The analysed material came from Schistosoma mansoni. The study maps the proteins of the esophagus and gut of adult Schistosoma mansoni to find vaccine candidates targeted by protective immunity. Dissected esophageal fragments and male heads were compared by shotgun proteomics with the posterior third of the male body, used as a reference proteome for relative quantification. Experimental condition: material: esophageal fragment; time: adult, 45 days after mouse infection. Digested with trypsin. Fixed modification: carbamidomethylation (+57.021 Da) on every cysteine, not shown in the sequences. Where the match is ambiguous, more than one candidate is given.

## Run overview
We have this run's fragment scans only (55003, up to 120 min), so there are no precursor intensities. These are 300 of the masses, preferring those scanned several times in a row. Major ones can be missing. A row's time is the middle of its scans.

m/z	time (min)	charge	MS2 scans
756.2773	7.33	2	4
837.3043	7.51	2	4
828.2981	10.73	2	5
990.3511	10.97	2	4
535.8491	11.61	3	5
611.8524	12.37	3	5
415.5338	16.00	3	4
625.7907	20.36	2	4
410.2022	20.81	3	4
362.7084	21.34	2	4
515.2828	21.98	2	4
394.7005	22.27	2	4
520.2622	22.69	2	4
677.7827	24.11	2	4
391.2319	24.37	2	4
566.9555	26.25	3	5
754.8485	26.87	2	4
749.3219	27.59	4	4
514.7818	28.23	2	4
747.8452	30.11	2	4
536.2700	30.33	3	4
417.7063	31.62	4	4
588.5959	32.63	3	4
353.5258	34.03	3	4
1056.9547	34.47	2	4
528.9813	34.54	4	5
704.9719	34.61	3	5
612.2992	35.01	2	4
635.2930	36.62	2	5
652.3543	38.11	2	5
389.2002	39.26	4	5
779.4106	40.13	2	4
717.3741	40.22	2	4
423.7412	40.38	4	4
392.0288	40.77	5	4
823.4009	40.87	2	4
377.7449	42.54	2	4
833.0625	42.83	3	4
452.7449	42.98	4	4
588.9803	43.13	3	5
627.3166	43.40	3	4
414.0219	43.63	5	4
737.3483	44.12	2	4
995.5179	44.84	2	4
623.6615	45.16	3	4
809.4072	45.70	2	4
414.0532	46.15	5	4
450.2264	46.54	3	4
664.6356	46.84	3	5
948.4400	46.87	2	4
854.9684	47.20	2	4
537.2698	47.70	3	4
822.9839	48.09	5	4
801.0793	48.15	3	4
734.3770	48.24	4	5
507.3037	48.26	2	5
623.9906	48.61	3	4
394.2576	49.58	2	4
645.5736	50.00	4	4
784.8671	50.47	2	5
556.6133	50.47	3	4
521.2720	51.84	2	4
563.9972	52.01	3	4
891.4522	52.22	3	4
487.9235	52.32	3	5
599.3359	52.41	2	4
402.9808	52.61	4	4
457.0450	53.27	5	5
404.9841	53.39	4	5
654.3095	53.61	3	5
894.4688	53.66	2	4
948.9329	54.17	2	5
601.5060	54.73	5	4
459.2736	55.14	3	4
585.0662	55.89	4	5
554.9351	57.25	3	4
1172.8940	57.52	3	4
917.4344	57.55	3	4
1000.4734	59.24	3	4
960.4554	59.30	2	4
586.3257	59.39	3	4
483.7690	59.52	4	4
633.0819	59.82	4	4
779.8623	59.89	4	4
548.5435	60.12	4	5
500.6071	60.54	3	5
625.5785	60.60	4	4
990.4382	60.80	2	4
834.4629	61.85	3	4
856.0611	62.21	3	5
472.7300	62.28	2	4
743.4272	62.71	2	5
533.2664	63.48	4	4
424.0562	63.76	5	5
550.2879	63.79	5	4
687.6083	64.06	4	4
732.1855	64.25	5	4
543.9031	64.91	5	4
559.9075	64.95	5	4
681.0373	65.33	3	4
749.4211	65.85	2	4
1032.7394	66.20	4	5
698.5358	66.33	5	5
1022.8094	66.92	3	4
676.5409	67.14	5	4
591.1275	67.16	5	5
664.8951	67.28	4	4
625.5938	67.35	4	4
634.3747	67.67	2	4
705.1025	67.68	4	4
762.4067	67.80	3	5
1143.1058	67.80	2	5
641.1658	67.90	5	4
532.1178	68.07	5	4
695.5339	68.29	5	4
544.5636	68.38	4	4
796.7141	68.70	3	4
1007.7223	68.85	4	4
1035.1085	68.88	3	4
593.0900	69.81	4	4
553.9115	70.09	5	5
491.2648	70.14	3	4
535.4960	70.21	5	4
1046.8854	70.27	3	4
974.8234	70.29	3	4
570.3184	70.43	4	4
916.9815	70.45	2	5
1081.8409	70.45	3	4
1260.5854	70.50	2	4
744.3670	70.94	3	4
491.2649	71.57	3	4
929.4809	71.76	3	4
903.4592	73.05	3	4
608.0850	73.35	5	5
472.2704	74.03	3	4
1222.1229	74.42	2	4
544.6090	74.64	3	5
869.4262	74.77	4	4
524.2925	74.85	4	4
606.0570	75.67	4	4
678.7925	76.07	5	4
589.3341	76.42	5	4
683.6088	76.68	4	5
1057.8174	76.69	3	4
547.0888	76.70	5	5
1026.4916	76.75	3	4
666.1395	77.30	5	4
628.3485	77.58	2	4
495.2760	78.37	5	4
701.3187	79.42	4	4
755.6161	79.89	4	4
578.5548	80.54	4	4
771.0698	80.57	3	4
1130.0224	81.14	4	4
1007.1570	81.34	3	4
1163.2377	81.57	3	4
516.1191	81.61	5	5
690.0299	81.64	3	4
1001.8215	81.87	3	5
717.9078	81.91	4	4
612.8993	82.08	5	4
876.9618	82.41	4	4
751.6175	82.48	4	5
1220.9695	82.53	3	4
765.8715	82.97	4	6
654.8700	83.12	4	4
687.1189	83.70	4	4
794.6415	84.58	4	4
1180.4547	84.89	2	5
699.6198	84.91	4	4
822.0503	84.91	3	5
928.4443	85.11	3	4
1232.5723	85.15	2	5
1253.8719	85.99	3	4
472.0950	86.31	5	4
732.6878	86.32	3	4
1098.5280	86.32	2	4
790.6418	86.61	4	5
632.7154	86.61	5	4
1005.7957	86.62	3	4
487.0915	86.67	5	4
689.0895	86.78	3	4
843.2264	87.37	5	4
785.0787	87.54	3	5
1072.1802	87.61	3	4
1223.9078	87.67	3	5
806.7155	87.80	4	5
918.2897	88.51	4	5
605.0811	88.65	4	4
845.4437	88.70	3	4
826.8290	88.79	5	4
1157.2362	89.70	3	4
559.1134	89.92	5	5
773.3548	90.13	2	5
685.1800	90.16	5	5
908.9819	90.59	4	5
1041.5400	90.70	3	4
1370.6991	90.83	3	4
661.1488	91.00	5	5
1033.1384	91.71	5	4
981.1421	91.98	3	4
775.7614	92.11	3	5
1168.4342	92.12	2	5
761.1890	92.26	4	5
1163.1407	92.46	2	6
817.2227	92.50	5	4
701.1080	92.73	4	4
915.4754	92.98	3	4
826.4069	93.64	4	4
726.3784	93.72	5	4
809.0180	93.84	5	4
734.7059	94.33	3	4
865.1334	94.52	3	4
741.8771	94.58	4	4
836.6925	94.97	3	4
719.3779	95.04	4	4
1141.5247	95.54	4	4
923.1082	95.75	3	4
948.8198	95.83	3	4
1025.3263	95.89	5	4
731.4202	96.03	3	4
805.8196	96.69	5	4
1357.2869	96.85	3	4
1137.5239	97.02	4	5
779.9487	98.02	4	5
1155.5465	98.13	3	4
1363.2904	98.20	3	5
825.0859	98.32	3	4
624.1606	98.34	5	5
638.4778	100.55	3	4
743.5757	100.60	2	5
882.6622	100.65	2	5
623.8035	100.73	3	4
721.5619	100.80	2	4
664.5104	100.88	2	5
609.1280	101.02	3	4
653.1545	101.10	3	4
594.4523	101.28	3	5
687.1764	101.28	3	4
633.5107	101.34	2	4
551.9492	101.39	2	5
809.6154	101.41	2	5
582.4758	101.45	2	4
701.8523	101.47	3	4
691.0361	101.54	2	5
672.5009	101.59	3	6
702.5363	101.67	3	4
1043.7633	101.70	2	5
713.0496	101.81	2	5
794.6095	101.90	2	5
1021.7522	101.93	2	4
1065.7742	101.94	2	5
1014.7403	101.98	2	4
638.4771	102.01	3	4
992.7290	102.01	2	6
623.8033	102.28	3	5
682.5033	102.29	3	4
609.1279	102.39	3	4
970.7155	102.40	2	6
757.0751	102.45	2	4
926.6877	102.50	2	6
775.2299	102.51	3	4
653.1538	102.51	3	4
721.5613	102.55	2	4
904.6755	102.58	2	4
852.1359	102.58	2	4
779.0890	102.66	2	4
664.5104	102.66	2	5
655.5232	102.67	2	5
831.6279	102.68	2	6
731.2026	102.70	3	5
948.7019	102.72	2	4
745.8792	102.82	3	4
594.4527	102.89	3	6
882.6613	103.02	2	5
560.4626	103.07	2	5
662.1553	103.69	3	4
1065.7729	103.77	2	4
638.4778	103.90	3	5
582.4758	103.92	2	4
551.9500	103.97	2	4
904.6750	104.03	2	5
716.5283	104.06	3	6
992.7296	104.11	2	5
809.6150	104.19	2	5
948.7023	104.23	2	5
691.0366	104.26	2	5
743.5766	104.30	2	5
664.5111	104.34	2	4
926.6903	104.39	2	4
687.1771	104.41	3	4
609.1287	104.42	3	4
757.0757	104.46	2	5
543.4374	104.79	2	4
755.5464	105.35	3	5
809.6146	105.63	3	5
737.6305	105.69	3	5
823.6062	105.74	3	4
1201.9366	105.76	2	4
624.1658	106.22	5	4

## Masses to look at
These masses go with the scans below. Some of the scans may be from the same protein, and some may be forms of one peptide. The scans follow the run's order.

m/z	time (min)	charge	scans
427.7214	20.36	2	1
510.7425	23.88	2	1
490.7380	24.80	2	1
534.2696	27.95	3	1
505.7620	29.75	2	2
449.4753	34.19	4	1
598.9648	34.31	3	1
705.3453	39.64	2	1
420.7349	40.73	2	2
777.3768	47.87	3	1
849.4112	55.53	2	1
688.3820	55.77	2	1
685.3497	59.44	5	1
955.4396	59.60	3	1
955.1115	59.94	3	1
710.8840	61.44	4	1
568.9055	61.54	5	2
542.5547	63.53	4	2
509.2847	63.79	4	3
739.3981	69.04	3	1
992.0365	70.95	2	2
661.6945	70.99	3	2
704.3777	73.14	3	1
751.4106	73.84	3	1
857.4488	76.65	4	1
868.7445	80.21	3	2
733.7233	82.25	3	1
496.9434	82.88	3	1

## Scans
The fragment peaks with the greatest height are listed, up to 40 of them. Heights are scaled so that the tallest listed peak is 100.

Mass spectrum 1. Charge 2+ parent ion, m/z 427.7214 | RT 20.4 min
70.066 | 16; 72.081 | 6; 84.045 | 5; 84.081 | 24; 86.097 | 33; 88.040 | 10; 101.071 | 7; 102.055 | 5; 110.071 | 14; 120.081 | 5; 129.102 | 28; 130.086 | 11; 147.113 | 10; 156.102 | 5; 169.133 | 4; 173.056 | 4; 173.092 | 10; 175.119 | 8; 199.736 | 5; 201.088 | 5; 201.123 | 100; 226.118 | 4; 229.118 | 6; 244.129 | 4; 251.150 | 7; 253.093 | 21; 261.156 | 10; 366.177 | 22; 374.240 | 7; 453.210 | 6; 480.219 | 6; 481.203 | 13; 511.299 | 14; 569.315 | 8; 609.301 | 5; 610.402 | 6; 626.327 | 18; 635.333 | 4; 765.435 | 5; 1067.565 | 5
Top hit: DIDHLNK [almost certain]
Peak annotations: 147.113 is y1; 261.156 is y2; 374.240 is y3; 511.299 is y4; 626.327 is y5; 229.118 is b2; 481.203 is b4; 129.102 is y1-H2O; 130.086 is y1-NH3; 244.129 is y2-NH3; 609.301 is y5-NH3; 88.040 is a1; 201.123 is a2; 453.210 is a4; 251.150 is internal-HL; 253.093 is internal-DH; 366.177 is internal-IDH; 480.219 is internal-DHLN; 84.081 is imm(K-NH3); 86.097 is imm(L/I); 110.071 is imm(H)

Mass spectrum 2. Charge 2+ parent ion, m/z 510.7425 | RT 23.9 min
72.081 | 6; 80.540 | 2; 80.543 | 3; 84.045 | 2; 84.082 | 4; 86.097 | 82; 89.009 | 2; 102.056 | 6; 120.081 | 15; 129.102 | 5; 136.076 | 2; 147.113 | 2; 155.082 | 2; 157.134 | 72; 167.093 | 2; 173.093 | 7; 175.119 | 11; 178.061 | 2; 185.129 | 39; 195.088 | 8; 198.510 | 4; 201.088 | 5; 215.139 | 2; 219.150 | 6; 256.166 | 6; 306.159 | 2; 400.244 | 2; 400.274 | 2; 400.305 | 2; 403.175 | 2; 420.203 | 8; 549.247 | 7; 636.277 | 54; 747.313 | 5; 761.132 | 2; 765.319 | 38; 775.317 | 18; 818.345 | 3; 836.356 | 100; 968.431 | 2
Top hit: ALAESENMR [almost certain]
Peak annotations: 175.119 is y1; 306.159 is y2; 420.203 is y3; 549.247 is y4; 636.277 is y5; 765.319 is y6; 836.356 is y7; 185.129 is b2; 256.166 is b3; 403.175 is y3-NH3; 747.313 is y6-H2O; 818.345 is y7-H2O; 157.134 is a2; 173.093 is internal-AE-CO; 201.088 is internal-AE; 84.045 is imm(E-H2O); 86.097 is imm(L/I); 102.056 is imm(E)

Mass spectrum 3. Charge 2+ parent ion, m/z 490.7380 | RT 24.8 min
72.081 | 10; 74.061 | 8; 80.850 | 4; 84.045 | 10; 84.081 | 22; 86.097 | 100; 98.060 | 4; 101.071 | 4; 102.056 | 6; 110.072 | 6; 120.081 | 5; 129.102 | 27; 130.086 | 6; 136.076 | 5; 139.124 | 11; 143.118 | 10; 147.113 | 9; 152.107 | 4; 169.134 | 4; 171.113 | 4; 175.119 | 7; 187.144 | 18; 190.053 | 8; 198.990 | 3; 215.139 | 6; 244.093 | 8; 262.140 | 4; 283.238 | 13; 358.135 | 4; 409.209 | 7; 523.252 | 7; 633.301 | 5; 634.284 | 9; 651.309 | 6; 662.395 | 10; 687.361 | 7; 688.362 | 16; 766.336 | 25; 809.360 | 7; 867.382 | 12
Top hit: LTDQNFDK [almost certain]
Peak annotations: 147.113 is y1; 262.140 is y2; 409.209 is y3; 523.252 is y4; 651.309 is y5; 766.336 is y6; 867.382 is y7; 215.139 is b2; 129.102 is y1-H2O; 130.086 is y1-NH3; 633.301 is y5-H2O; 634.284 is y5-NH3; 187.144 is a2; 244.093 is internal-DQ; 358.135 is internal-DQN; 74.061 is imm(T); 84.045 is imm(Q-NH3); 84.081 is imm(K-NH3); 86.097 is imm(L/I); 101.071 is imm(Q); 120.081 is imm(F)

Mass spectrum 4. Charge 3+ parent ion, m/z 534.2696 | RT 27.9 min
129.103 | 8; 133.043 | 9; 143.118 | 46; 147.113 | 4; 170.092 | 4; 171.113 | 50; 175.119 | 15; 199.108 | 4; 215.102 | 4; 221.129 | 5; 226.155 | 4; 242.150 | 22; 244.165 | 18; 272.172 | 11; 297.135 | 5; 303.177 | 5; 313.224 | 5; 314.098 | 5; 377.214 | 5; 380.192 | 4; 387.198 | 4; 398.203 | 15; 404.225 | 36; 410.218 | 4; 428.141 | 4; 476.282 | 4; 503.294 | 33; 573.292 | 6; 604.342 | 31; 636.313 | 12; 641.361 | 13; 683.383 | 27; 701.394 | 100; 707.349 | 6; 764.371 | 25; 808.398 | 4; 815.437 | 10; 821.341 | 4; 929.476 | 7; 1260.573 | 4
Top hit: VAAVDSENNPTVTQR [almost certain]
Peak annotations: 175.119 is y1; 303.177 is y2; 404.225 is y3; 503.294 is y4; 604.342 is y5; 701.394 is y6; 815.437 is y7; 929.476 is y8; 1260.573 is y11; 171.113 is b2; 242.150 is b3; 387.198 is y3-NH3; 683.383 is y6-H2O; 143.118 is a2; 199.108 is internal-PT; 215.102 is internal-VD

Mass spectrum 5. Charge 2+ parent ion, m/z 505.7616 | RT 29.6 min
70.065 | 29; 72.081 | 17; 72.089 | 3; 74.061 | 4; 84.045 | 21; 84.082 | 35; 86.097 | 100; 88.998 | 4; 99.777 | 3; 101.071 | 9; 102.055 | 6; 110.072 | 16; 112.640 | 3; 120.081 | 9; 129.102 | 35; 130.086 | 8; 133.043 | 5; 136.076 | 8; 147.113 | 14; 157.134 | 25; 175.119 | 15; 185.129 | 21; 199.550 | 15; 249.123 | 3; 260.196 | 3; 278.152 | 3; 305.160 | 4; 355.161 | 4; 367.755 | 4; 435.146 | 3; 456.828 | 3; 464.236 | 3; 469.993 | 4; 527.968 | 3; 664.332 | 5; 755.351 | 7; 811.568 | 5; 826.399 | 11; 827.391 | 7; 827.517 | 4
Top hit: LAAGSFSTEK [highly likely]
Peak annotations: 147.113 is y1; 464.236 is y4; 755.351 is y7; 826.399 is y8; 185.129 is b2; 129.102 is y1-H2O; 130.086 is y1-NH3; 157.134 is a2; 74.061 is imm(T); 84.045 is imm(E-H2O); 84.082 is imm(K-NH3); 86.097 is imm(L/I); 102.055 is imm(E); 120.081 is imm(F)

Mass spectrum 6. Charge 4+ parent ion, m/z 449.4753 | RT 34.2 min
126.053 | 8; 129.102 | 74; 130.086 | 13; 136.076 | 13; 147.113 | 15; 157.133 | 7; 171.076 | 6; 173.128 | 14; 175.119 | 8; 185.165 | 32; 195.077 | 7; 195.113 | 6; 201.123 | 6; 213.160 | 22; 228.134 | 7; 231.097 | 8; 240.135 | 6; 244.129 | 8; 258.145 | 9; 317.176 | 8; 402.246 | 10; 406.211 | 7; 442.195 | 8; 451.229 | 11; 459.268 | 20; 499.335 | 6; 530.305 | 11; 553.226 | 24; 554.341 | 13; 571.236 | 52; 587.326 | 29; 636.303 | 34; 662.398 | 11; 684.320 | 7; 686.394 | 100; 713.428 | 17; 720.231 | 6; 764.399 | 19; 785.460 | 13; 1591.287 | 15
Top hit: ESDKEIESLKTEMQK [highly likely]
Peak annotations: 147.113 is y1; 406.211 is y3; 636.303 is y5; 764.399 is y6; 129.102 is y1-H2O; 130.086 is y1-NH3; 258.145 is y2-NH3; 442.195 is b4-H2O; 571.236 is b5-H2O; 684.320 is b6-H2O

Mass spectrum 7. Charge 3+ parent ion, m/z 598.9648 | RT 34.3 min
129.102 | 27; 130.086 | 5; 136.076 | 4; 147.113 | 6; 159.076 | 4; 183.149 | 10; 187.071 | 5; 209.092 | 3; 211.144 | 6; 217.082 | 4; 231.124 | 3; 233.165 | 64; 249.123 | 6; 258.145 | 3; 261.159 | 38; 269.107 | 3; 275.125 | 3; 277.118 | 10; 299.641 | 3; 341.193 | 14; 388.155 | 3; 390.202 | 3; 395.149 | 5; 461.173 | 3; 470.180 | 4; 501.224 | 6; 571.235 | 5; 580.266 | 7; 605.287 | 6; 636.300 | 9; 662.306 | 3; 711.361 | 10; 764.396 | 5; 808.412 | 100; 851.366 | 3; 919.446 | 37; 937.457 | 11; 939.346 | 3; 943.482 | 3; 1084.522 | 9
Same neutral mass as scan 6, in a different charge state and at about the same time. Shared peaks include scan 6's y1, y5 and y6.
Top hit: ESDKEIESLKTEMQK [highly likely]
Peak annotations: 147.113 is y1; 636.300 is y5; 764.396 is y6; 217.082 is b2; 129.102 is y1-H2O; 130.086 is y1-NH3; 258.145 is y2-NH3; 571.235 is b5-H2O

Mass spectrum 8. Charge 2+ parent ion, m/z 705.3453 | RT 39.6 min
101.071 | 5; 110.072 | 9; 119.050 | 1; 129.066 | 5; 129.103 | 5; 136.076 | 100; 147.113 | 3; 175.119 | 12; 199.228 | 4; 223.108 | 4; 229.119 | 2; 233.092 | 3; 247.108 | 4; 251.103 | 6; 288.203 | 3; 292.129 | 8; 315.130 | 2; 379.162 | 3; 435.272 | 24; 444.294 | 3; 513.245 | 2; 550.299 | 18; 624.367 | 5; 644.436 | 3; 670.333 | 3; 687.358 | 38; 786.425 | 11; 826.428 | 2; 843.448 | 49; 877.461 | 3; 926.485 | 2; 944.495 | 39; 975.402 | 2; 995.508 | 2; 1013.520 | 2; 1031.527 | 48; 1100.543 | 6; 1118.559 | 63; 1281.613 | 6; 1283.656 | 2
Top hit: GAYSSTGVHDFLR [almost certain]
Peak annotations: 175.119 is y1; 288.203 is y2; 435.272 is y3; 550.299 is y4; 687.358 is y5; 786.425 is y6; 843.448 is y7; 944.495 is y8; 1031.527 is y9; 1118.559 is y10; 1281.613 is y11; 129.066 is b2; 292.129 is b3; 379.162 is b4; 670.333 is y5-NH3; 826.428 is y7-NH3; 926.485 is y8-H2O; 1013.520 is y9-H2O; 1100.543 is y10-H2O; 101.071 is a2; 223.108 is internal-YS-CO; 233.092 is internal-YS-H2O; 251.103 is internal-YS; 513.245 is internal-HDFL; 110.072 is imm(H); 136.076 is imm(Y)

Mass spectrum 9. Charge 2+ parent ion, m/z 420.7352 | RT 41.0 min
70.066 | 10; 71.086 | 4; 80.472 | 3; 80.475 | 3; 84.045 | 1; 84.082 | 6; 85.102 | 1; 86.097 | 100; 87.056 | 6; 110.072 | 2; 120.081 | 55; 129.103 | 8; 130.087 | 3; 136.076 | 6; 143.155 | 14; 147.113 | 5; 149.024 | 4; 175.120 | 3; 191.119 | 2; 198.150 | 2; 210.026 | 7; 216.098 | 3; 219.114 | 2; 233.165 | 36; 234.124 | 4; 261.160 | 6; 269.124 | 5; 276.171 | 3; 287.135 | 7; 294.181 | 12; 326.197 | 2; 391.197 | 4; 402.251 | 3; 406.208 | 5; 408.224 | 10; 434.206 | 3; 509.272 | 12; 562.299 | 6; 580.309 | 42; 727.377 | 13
Top hit: LFATNFK [almost certain]
Peak annotations: 147.113 is y1; 294.181 is y2; 408.224 is y3; 509.272 is y4; 580.309 is y5; 727.377 is y6; 261.160 is b2; 129.103 is y1-H2O; 130.087 is y1-NH3; 276.171 is y2-H2O; 391.197 is y3-NH3; 562.299 is y5-H2O; 233.165 is a2; 191.119 is internal-FA-CO; 216.098 is internal-TN; 219.114 is internal-FA; 269.124 is internal-ATN-H2O; 287.135 is internal-ATN; 434.206 is internal-FATN; 84.082 is imm(K-NH3); 86.097 is imm(L/I); 87.056 is imm(N); 120.081 is imm(F)

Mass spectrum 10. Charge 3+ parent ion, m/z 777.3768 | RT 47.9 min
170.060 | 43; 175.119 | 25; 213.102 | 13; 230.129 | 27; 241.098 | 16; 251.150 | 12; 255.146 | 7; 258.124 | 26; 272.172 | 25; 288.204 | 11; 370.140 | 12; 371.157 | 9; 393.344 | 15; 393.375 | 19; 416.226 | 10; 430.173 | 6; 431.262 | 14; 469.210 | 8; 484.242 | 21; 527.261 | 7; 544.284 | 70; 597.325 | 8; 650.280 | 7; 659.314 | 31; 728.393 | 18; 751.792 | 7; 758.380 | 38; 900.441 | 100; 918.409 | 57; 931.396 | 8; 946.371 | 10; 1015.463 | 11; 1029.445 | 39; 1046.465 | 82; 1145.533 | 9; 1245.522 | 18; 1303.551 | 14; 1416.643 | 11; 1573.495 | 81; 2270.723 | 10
Top hit: GPTDIISNGQTTVQCVDQGSPR [almost certain]
Peak annotations: 175.119 is y1; 272.172 is y2; 416.226 is y4; 544.284 is y5; 659.314 is y6; 758.380 is y7; 918.409 is y8; 1046.465 is y9; 1145.533 is y10; 371.157 is b4; 484.242 is b5; 597.325 is b6; 255.146 is y2-NH3; 527.261 is y5-NH3; 1029.445 is y9-NH3
Likely interfering peptide: WAEVYEHLCQDPENEGNLK (3+, m/z 777.68): 258.124 is b2; 431.262 is y4; 900.441 is y8; 1015.463 is y9; 1416.643 is y12

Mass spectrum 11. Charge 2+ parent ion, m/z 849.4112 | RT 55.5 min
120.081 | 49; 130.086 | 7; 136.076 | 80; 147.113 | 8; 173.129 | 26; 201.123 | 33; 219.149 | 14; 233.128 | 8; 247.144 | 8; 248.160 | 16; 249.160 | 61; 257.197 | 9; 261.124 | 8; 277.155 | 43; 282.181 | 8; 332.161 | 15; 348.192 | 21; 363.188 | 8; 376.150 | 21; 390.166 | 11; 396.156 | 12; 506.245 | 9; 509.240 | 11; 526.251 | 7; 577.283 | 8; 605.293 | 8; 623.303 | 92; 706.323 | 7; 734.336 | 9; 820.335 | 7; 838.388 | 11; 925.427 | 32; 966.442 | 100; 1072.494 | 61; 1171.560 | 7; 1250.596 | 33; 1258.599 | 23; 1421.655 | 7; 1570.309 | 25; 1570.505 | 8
Top hit: LYYSVFSSQPYDTK [highly likely]
Peak annotations: 147.113 is y1; 248.160 is y2; 363.188 is y3; 526.251 is y4; 623.303 is y5; 838.388 is y7; 925.427 is y8; 1072.494 is y9; 1171.560 is y10; 1258.599 is y11; 1421.655 is y12; 277.155 is b2; 130.086 is y1-NH3; 605.293 is y5-H2O; 734.336 is y6-NH3; 577.283 is y10-H2O^2+; 509.240 is b4-H2O; 249.160 is a2; 219.149 is internal-VF-CO; 233.128 is internal-PY-CO; 247.144 is internal-VF; 261.124 is internal-PY; 376.150 is internal-PYD; 120.081 is imm(F); 136.076 is imm(Y)

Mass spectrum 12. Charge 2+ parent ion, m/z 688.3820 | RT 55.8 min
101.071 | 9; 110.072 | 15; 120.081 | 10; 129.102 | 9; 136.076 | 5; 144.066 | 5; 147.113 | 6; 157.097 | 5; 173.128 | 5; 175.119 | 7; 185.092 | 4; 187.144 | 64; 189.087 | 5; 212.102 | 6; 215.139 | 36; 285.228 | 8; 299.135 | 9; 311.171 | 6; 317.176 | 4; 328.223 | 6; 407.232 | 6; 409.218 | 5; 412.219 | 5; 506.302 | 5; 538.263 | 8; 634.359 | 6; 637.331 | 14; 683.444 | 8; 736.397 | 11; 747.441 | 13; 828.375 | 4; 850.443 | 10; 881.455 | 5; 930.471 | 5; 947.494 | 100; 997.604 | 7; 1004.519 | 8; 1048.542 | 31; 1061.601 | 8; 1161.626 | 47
Top hit: TILTPNVVEFSR [almost certain]
Peak annotations: 175.119 is y1; 409.218 is y3; 538.263 is y4; 637.331 is y5; 736.397 is y6; 850.443 is y7; 947.494 is y8; 1048.542 is y9; 1161.626 is y10; 215.139 is b2; 328.223 is b3; 930.471 is y8-NH3; 187.144 is a2; 212.102 is internal-PN; 311.171 is internal-PNV; 412.219 is internal-TPNV; 120.081 is imm(F)

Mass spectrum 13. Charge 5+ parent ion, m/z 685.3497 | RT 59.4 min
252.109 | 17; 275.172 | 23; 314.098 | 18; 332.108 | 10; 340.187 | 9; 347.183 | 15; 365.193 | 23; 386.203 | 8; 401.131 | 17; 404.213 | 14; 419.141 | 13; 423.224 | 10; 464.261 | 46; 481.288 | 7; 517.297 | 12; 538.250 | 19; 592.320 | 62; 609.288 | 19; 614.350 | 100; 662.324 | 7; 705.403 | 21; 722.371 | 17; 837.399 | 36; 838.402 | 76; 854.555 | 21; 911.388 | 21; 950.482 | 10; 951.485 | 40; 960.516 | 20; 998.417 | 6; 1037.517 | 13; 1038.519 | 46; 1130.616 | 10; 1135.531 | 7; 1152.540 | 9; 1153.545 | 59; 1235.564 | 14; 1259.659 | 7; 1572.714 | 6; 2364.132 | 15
Top hit: HNLVQISPEVGEHFDPNIHEAVFQAPLEAGK [highly likely]
Peak annotations: 275.172 is y3; 404.213 is y4; 517.297 is y5; 614.350 is y6; 960.516 is y9; 1130.616 is y11; 1259.659 is y12; 252.109 is b2; 365.193 is b3; 464.261 is b4; 592.320 is b5; 705.403 is b6; 2364.132 is b21; 386.203 is y4-H2O; 347.183 is b3-H2O; 340.187 is internal-PLE; 662.324 is internal-PNIHEA
Likely interfering peptide: DTDSLDLADFEK (2+, m/z 684.81): 332.108 is b3; 419.141 is b4; 423.224 is y3; 538.250 is y4; 609.288 is y5; 722.371 is y6; 837.399 is y7; 950.482 is y8; 1037.517 is y9; 1152.540 is y10

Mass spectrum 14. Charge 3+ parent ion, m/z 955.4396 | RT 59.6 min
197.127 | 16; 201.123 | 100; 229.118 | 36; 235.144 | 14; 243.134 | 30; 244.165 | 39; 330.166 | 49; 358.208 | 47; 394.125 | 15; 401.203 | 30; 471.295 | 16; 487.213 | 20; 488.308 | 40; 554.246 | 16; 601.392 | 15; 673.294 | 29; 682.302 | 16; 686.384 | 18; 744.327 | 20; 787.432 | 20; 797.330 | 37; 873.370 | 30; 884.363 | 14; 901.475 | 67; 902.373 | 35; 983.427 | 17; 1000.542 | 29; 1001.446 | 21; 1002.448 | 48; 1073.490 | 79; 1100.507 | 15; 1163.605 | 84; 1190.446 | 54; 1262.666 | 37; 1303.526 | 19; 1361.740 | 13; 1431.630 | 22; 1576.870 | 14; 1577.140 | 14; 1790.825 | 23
Top hit: TVEAWDGKDAPPTEEQ(deam)DYDDLKVEL [about even]; or TVEAWDGKDAPPTEEQDYDDLKVEL selected as M+1 [about even]
Peak annotations, assuming the first: 488.308 is y4; 601.392 is y5; 201.123 is b2; 330.166 is b3; 401.203 is b4; 1002.448 is b9; 1073.490 is b10; 243.134 is y2-H2O; 394.125 is internal-DYD; 554.246 is internal-PPTEE

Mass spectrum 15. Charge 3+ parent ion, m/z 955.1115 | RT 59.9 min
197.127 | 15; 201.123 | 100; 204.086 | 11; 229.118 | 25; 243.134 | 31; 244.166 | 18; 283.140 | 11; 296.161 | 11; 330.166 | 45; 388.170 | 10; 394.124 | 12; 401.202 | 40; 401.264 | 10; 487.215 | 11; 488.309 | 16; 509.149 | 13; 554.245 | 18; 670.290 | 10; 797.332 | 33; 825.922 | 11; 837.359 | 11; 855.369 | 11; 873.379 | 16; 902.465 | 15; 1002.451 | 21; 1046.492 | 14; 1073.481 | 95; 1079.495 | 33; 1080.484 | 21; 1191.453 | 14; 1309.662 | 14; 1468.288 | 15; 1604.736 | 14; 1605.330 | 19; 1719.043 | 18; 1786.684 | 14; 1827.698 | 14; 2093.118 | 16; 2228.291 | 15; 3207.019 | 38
Top hit: TVEAWDGKDAPPTEEQDYDDLKVEL [highly likely]
Peak annotations: 488.309 is y4; 201.123 is b2; 330.166 is b3; 401.202 is b4; 1002.451 is b9; 1073.481 is b10; 243.134 is y2-H2O; 296.161 is internal-PPT; 394.124 is internal-DYD; 509.149 is internal-DYDD; 554.245 is internal-PPTEE

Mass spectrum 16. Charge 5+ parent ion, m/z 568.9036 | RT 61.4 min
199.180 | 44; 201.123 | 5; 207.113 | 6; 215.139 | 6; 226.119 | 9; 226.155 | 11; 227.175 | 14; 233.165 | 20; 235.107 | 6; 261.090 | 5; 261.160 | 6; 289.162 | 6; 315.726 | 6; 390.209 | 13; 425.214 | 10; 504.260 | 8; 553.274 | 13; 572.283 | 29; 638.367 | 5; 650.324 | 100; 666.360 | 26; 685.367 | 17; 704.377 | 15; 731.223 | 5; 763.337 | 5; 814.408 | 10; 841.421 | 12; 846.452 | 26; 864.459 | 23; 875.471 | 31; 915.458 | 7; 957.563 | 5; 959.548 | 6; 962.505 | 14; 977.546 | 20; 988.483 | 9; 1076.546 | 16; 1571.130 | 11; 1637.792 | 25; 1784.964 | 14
Top hit: FSVKGFPTILIFGDNKNSPKPYTGGR [highly likely]
Peak annotations: 289.162 is y3; 390.209 is y4; 553.274 is y5; 650.324 is y6; 875.471 is y8; 962.505 is y9; 1076.546 is y10; 1637.792 is y15; 235.107 is b2; 666.360 is b6; 864.459 is b8; 977.546 is b9; 846.452 is b8-H2O; 207.113 is a2; 638.367 is a6; 199.180 is internal-IL-CO; 215.139 is internal-TI; 226.155 is internal-PK; 227.175 is internal-IL; 233.165 is internal-IF-CO; 261.160 is internal-IF
Likely interfering peptide: MELSETTTEIFSYR (3+, m/z 569.60): 261.090 is b2; 425.214 is y3; 572.283 is y4; 685.367 is y5; 814.408 is y6; 915.458 is y7

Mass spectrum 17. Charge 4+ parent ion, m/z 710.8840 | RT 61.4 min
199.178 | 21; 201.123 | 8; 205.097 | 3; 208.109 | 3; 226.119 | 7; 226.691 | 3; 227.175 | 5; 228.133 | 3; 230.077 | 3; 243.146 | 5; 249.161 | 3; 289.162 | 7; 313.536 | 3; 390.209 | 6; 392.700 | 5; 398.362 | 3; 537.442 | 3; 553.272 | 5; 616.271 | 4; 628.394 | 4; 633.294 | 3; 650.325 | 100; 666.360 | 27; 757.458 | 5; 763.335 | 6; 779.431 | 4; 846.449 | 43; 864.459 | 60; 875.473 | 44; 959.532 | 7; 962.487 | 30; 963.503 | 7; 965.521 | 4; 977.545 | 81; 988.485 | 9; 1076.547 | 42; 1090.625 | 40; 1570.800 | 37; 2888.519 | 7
Same neutral mass as scan 16, in a different charge state and at about the same time. Shared peaks include scan 16's b8, b9, y3, y4, y5, y6, y8 and y10.
Top hit: FSVKGFPTILIFGDNKNSPKPYTGGR [highly likely]
Peak annotations: 289.162 is y3; 390.209 is y4; 553.272 is y5; 650.325 is y6; 875.473 is y8; 1076.547 is y10; 666.360 is b6; 864.459 is b8; 977.545 is b9; 1090.625 is b10; 633.294 is y6-NH3; 846.449 is b8-H2O; 959.532 is b9-H2O; 205.097 is internal-GF; 227.175 is internal-IL; 230.077 is internal-DN; 243.146 is internal-NK

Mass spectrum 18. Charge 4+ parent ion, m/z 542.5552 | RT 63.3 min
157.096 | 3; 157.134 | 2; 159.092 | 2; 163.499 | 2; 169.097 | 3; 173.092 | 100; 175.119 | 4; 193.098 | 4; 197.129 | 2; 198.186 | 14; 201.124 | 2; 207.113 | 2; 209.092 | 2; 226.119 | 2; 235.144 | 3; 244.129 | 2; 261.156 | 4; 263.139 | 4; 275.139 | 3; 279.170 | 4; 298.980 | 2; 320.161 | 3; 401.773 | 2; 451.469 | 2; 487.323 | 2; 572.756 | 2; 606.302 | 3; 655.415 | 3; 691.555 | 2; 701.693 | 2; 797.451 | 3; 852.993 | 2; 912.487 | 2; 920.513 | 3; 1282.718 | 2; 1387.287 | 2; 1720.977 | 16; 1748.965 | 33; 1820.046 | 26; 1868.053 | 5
Top hit: VGYQLHGRPLRPAFVGVFGP [about even]
Peak annotations: 173.092 is y2; 157.096 is b2; 320.161 is b3; 1748.965 is b16; 1720.977 is a16; 169.097 is internal-PA

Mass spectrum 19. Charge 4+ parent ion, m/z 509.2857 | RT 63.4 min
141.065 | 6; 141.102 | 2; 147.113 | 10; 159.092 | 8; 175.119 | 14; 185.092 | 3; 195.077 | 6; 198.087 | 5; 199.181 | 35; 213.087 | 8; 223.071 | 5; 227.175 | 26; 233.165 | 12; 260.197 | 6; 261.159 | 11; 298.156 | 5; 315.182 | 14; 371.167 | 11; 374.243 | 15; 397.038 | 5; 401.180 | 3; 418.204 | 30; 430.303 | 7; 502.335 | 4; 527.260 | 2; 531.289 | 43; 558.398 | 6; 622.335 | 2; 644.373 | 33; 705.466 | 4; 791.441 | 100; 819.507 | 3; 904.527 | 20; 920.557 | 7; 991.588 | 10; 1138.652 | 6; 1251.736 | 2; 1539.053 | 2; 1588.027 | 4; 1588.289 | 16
Top hit: NAAPDWKLFATNFKGIIK [highly likely]
Peak annotations: 147.113 is y1; 260.197 is y2; 430.303 is y4; 558.398 is y5; 705.466 is y6; 819.507 is y7; 920.557 is y8; 991.588 is y9; 1138.652 is y10; 1251.736 is y11; 159.092 is imm(W)
Likely interfering peptide: ILFLLGADR (2+, m/z 509.31): 175.119 is y1; 227.175 is b2; 374.243 is b3; 418.204 is y4; 531.289 is y5; 644.373 is y6; 791.441 is y7; 904.527 is y8

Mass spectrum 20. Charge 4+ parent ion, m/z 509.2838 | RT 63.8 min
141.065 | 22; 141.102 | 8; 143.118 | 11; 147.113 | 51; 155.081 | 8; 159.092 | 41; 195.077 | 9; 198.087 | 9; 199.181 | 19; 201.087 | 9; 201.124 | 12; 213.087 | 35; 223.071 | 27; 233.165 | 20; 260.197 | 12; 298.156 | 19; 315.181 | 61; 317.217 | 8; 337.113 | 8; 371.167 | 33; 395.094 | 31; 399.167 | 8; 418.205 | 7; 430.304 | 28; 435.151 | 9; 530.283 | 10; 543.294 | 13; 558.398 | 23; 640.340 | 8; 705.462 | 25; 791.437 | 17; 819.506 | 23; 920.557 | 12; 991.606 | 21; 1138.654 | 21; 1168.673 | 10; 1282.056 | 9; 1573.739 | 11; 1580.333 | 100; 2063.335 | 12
The same precursor as scan 19 and at about the same time. Recurring here: that scan's y2, y4, y5, y6, y7, y8, y9 and y10.
Top hit: NAAPDWKLFATNFKGIIK [almost certain]
Peak annotations: 147.113 is y1; 260.197 is y2; 430.304 is y4; 558.398 is y5; 705.462 is y6; 819.506 is y7; 920.557 is y8; 991.606 is y9; 1138.654 is y10; 399.167 is internal-PDW; 543.294 is internal-DWKL; 159.092 is imm(W)

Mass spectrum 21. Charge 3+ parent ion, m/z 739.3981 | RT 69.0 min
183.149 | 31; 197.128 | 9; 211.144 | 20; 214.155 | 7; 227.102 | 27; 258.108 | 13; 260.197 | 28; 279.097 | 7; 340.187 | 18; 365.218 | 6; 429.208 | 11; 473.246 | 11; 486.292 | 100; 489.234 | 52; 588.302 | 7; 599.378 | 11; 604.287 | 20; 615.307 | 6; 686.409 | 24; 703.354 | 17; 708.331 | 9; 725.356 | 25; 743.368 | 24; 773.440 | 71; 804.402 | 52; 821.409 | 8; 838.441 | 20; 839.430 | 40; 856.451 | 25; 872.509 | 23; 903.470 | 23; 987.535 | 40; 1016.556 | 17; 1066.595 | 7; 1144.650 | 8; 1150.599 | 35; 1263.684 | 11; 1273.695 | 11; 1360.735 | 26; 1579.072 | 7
Top hit: QLSVGGSNLPLYDVSSLPEIK [almost certain]
Peak annotations: 260.197 is y2; 486.292 is y4; 599.378 is y5; 686.409 is y6; 773.440 is y7; 872.509 is y8; 987.535 is y9; 1150.599 is y10; 1263.684 is y11; 1360.735 is y12; 743.368 is b8; 856.451 is b9; 1066.595 is b11; 725.356 is b8-H2O; 838.441 is b9-H2O; 839.430 is b9-NH3; 214.155 is a2; 183.149 is internal-LP-CO; 211.144 is internal-LP; 227.102 is internal-PE; 279.097 is internal-YD; 340.187 is internal-LPE; 489.234 is internal-PLYD; 588.302 is internal-PLYDV
Likely interfering peptide: AGELTEDEVEKLVTVMSNPR (3+, m/z 739.71): 258.108 is b3; 473.246 is y4; 604.287 is y5; 703.354 is y6; 804.402 is y7; 903.470 is y8; 1016.556 is y9; 1144.650 is y10; 1273.695 is y11

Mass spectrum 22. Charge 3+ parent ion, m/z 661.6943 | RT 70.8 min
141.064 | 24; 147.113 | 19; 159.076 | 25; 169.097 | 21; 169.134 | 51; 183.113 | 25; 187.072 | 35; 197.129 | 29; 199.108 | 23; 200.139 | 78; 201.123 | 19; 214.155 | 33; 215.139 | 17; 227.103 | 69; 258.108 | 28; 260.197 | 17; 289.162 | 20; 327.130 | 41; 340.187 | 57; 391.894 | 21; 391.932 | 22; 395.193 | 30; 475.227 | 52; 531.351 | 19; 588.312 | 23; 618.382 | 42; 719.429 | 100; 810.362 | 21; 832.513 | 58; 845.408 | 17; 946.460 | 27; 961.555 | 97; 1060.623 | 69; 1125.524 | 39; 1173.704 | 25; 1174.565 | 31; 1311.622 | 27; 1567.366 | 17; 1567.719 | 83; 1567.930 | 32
Top hit: ADASAPAPEIVELTSASILK [almost certain]
Peak annotations: 147.113 is y1; 260.197 is y2; 531.351 is y5; 618.382 is y6; 719.429 is y7; 832.513 is y8; 961.555 is y9; 1060.623 is y10; 1173.704 is y11; 187.072 is b2; 258.108 is b3; 810.362 is b9; 327.130 is b4-H2O; 159.076 is a2; 169.097 is internal-AP; 183.113 is internal-SI-H2O; 197.129 is internal-LT-H2O; 199.108 is internal-PE-CO; 201.123 is internal-SI; 215.139 is internal-LT; 227.103 is internal-PE; 340.187 is internal-PEI; 395.193 is internal-PAPE
Likely interfering peptide: NLSDEIHDLTEQLGEGGR (3+, m/z 661.65): 289.162 is y3; 475.227 is y5; 588.312 is y6; 845.408 is y8; 946.460 is y9; 1174.565 is y11; 1311.622 is y12

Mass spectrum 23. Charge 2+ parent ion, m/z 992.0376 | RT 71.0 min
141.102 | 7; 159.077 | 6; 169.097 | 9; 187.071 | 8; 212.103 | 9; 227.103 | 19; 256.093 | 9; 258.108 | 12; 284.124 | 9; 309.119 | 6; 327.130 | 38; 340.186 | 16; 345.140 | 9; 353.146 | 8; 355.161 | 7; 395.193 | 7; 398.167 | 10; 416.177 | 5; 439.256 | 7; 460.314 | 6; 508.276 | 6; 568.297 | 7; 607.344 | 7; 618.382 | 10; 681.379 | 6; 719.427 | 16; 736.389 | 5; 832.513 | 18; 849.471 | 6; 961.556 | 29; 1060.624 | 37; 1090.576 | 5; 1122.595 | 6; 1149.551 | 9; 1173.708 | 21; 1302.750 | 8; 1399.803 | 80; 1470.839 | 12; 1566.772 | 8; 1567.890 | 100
Same neutral mass as scan 22, at another charge and at about the same time. Shared peaks include scan 22's b2, b3, y6, y7, y8, y9, y10 and y11.
Top hit: ADASAPAPEIVELTSASILK [almost certain]
Peak annotations: 460.314 is y4; 618.382 is y6; 719.427 is y7; 832.513 is y8; 961.556 is y9; 1060.624 is y10; 1173.708 is y11; 1302.750 is y12; 1399.803 is y13; 1470.839 is y14; 1567.890 is y15; 187.071 is b2; 258.108 is b3; 345.140 is b4; 416.177 is b5; 327.130 is b4-H2O; 398.167 is b5-H2O; 159.077 is a2; 141.102 is internal-AP-CO; 169.097 is internal-AP; 227.103 is internal-PE; 340.186 is internal-PEI; 395.193 is internal-PAPE; 439.256 is internal-PEIV; 508.276 is internal-PAPEI; 568.297 is internal-PEIVE; 607.344 is internal-PAPEIV; 681.379 is internal-PEIVEL

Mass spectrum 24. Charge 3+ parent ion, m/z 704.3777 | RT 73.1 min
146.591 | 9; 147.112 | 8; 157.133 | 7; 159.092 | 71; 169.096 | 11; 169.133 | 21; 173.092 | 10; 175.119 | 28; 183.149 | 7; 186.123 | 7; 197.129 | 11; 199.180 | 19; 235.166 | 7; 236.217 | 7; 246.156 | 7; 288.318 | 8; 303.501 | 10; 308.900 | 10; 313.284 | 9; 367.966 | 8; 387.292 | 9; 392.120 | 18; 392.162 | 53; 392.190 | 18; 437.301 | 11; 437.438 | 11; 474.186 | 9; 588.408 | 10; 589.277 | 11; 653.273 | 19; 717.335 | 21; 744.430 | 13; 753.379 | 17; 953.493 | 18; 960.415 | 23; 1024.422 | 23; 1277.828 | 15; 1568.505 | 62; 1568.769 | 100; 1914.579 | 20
Top hit: no peptide assigned

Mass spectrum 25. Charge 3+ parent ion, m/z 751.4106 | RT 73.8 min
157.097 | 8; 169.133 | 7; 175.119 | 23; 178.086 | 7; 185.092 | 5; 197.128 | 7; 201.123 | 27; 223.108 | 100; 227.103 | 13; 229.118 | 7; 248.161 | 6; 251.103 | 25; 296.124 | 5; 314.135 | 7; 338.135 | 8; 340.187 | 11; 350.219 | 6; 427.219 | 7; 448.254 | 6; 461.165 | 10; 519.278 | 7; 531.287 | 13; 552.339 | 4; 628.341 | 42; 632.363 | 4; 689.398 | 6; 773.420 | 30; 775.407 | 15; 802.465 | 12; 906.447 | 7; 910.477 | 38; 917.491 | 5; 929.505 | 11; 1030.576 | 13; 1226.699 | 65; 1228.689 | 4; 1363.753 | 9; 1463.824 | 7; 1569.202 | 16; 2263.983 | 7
Top hit: SYSPELIVHPVLDGILAEATK [almost certain]
Peak annotations: 248.161 is y2; 519.278 is y5; 632.363 is y6; 802.465 is y8; 917.491 is y9; 1030.576 is y10; 1226.699 is y12; 1363.753 is y13; 251.103 is b2; 338.135 is b3; 223.108 is a2; 157.097 is internal-SP-CO; 169.133 is internal-PV-CO; 185.092 is internal-SP; 197.128 is internal-PV; 201.123 is internal-LD-CO; 227.103 is internal-PE; 229.118 is internal-LD; 296.124 is internal-SPE-H2O; 314.135 is internal-SPE; 340.187 is internal-PEL; 350.219 is internal-IVH; 427.219 is internal-SPEL; 552.339 is internal-PELIV; 689.398 is internal-PELIVH

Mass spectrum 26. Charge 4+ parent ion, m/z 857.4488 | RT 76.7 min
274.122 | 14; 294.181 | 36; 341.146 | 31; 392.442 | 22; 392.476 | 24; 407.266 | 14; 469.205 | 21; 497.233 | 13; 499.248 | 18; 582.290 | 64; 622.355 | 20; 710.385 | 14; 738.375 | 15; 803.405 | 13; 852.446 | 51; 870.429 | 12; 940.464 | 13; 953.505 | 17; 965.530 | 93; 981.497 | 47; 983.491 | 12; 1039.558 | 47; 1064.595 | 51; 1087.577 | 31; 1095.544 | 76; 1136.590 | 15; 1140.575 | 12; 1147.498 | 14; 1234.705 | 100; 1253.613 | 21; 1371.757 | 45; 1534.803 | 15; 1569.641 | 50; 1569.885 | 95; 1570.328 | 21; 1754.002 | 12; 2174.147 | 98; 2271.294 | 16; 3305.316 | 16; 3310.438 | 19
Top hit: SAPQDQLKDGVNPPFANLYHGLVLTESQLFK [highly likely]
Peak annotations: 294.181 is y2; 407.266 is y3; 622.355 is y5; 852.446 is y7; 965.530 is y8; 1064.595 is y9; 1234.705 is y11; 1371.757 is y12; 2174.147 is y19; 1087.577 is y19^2+; 1253.613 is b12; 341.146 is internal-PQD; 469.205 is internal-PQDQ; 582.290 is internal-PQDQL; 710.385 is internal-PQDQLK

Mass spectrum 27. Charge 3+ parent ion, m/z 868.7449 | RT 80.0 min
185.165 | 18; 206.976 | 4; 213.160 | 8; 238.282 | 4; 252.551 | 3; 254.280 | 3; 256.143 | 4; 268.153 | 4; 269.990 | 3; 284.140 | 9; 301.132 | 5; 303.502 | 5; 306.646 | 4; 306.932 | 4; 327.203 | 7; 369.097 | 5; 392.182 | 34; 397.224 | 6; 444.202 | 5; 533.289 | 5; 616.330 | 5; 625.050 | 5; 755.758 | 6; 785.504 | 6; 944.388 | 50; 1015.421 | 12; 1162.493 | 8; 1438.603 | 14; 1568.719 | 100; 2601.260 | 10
Top hit: VLNSQEPWLVEFFAPWCGHCK [highly likely]
Peak annotations: 444.202 is y3; 944.388 is y7; 1015.421 is y8; 1162.493 is y9; 1438.603 is y11; 213.160 is b2; 327.203 is b3; 185.165 is a2; 397.224 is internal-PWL

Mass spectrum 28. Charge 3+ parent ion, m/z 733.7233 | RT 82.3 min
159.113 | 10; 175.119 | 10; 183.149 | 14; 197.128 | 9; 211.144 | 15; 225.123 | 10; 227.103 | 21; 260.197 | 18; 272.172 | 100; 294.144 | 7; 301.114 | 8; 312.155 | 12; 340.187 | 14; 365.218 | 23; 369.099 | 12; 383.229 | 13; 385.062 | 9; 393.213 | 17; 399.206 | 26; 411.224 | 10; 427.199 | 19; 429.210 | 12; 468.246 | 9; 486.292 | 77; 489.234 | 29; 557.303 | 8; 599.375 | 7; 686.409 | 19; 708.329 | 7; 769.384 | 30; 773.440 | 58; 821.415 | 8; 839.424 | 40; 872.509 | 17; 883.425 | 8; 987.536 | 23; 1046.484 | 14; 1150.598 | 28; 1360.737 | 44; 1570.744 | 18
Relative to scan 21, this peptide measures about 17.02 Da lighter. Shared peaks include scan 21's y4, y5, y6, y7, y8, y9, y10 and y12. Moved by the same mass: that scan's b9 to 839.424.
Top hit: (pyro)-QLSVGGSNLPLYDVSSLPEIK [almost certain]
Peak annotations: 260.197 is y2; 486.292 is y4; 599.375 is y5; 686.409 is y6; 773.440 is y7; 872.509 is y8; 987.536 is y9; 1150.598 is y10; 1360.737 is y12; 225.123 is b2; 312.155 is b3; 411.224 is b4; 468.246 is b5; 839.424 is b9; 294.144 is b3-H2O; 393.213 is b4-H2O; 708.329 is b8-H2O; 821.415 is b9-H2O; 197.128 is a2; 383.229 is a4; 183.149 is internal-LP-CO; 211.144 is internal-LP; 227.103 is internal-PE; 340.187 is internal-LPE; 489.234 is internal-PLYD

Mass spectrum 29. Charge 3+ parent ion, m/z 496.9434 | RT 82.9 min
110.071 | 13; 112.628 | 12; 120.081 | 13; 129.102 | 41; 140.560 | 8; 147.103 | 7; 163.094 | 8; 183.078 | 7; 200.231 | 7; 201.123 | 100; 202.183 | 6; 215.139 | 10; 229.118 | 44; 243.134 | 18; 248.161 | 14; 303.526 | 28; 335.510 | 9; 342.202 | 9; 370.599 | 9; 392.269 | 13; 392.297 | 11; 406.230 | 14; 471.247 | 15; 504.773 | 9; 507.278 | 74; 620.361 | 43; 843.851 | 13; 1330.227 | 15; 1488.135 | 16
Top hit: DLLEVADILTSATK [almost certain]
Peak annotations: 248.161 is y2; 406.230 is y4; 507.278 is y5; 620.361 is y6; 229.118 is b2; 342.202 is b3; 471.247 is b4; 129.102 is y1-H2O; 201.123 is a2; 215.139 is internal-LT; 243.134 is internal-LE

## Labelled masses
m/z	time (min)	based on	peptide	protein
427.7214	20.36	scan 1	DIDHLNK	protein disulfide-isomerase (A0A3Q0KSZ2)
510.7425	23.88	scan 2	ALAESENMR	GrpE protein homolog (A0A3Q0KGT2)
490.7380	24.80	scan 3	LTDQNFDK	protein disulfide-isomerase (A0A3Q0KSZ2)
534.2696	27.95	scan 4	VAAVDSENNPTVTQR	protein disulfide-isomerase (A0A3Q0KSZ2)
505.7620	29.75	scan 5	LAAGSFSTEK	Rap-GAP domain-containing protein (A0A3Q0KMD7)
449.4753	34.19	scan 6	ESDKEIESLKTEMQK	GrpE protein homolog (A0A3Q0KGT2)
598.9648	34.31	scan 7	ESDKEIESLKTEMQK	GrpE protein homolog (A0A3Q0KGT2)
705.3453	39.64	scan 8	GAYSSTGVHDFLR	protein disulfide-isomerase (A0A3Q0KSZ2)
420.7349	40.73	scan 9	LFATNFK	protein disulfide-isomerase (A0A3Q0KSZ2)
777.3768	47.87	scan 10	GPTDIISNGQTTVQCVDQGSPR	ATP-dependent (S)-NAD(P)H-hydrate dehydratase (G4LYI8)
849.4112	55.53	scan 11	LYYSVFSSQPYDTK	ATP-dependent (S)-NAD(P)H-hydrate dehydratase (G4LYI8)
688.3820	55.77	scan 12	TILTPNVVEFSR	ATP-dependent (S)-NAD(P)H-hydrate dehydratase (G4LYI8)
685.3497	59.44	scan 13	HNLVQISPEVGEHFDPNIHEAVFQAPLEAGK	GrpE protein homolog (A0A3Q0KGT2)
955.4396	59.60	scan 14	TVEAWDGKDAPPTEEQ(deam)DYDDLKVEL (uncertain)	protein disulfide-isomerase (A0A3Q0KSZ2)
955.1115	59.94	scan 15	TVEAWDGKDAPPTEEQDYDDLKVEL	protein disulfide-isomerase (A0A3Q0KSZ2)
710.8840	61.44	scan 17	FSVKGFPTILIFGDNKNSPKPYTGGR	protein disulfide-isomerase (A0A3Q0KSZ2)
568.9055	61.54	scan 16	FSVKGFPTILIFGDNKNSPKPYTGGR	protein disulfide-isomerase (A0A3Q0KSZ2)
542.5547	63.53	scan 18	VGYQLHGRPLRPAFVGVFGP (uncertain)	GrpE protein homolog (A0A3Q0KGT2), if the peptide is right
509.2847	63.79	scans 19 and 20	NAAPDWKLFATNFKGIIK	protein disulfide-isomerase (A0A3Q0KSZ2)
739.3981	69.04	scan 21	QLSVGGSNLPLYDVSSLPEIK	protein disulfide-isomerase (A0A3Q0KSZ2)
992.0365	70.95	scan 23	ADASAPAPEIVELTSASILK	protein disulfide-isomerase (A0A3Q0KSZ2)
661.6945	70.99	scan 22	ADASAPAPEIVELTSASILK	protein disulfide-isomerase (A0A3Q0KSZ2)
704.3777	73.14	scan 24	no label	-
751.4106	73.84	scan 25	SYSPELIVHPVLDGILAEATK	ATP-dependent (S)-NAD(P)H-hydrate dehydratase (G4LYI8)
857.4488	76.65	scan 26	SAPQDQLKDGVNPPFANLYHGLVLTESQLFK	GrpE protein homolog (A0A3Q0KGT2)
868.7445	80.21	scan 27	VLNSQEPWLVEFFAPWCGHCK	protein disulfide-isomerase (A0A3Q0KSZ2)
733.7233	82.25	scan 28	(pyro)-QLSVGGSNLPLYDVSSLPEIK	protein disulfide-isomerase (A0A3Q0KSZ2)
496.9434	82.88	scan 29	DLLEVADILTSATK	GrpE protein homolog (A0A3Q0KGT2)

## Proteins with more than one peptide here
- Scans 1, 3, 4, 8, 9, 14, 15, 16, 17, 19, 20, 21, 22, 23, 27 and 28: 11 peptides of protein disulfide-isomerase (A0A3Q0KSZ2). These scans cover residues 27-34, 56-121, 160-180, 254-273 and 359-417 of its 417 residues.
- Scans 2, 6, 7, 13, 26 and 29: 5 peptides of GrpE protein homolog (A0A3Q0KGT2). These scans cover residues 55-69, 84-92, 113-157 and 162-192 of its 222 residues. Scan 18 may belong here too.
- Scans 10, 11, 12 and 25: 4 peptides of ATP-dependent (S)-NAD(P)H-hydrate dehydratase (G4LYI8). These scans cover residues 66-86, 146-171 and 189-210 of its 294 residues.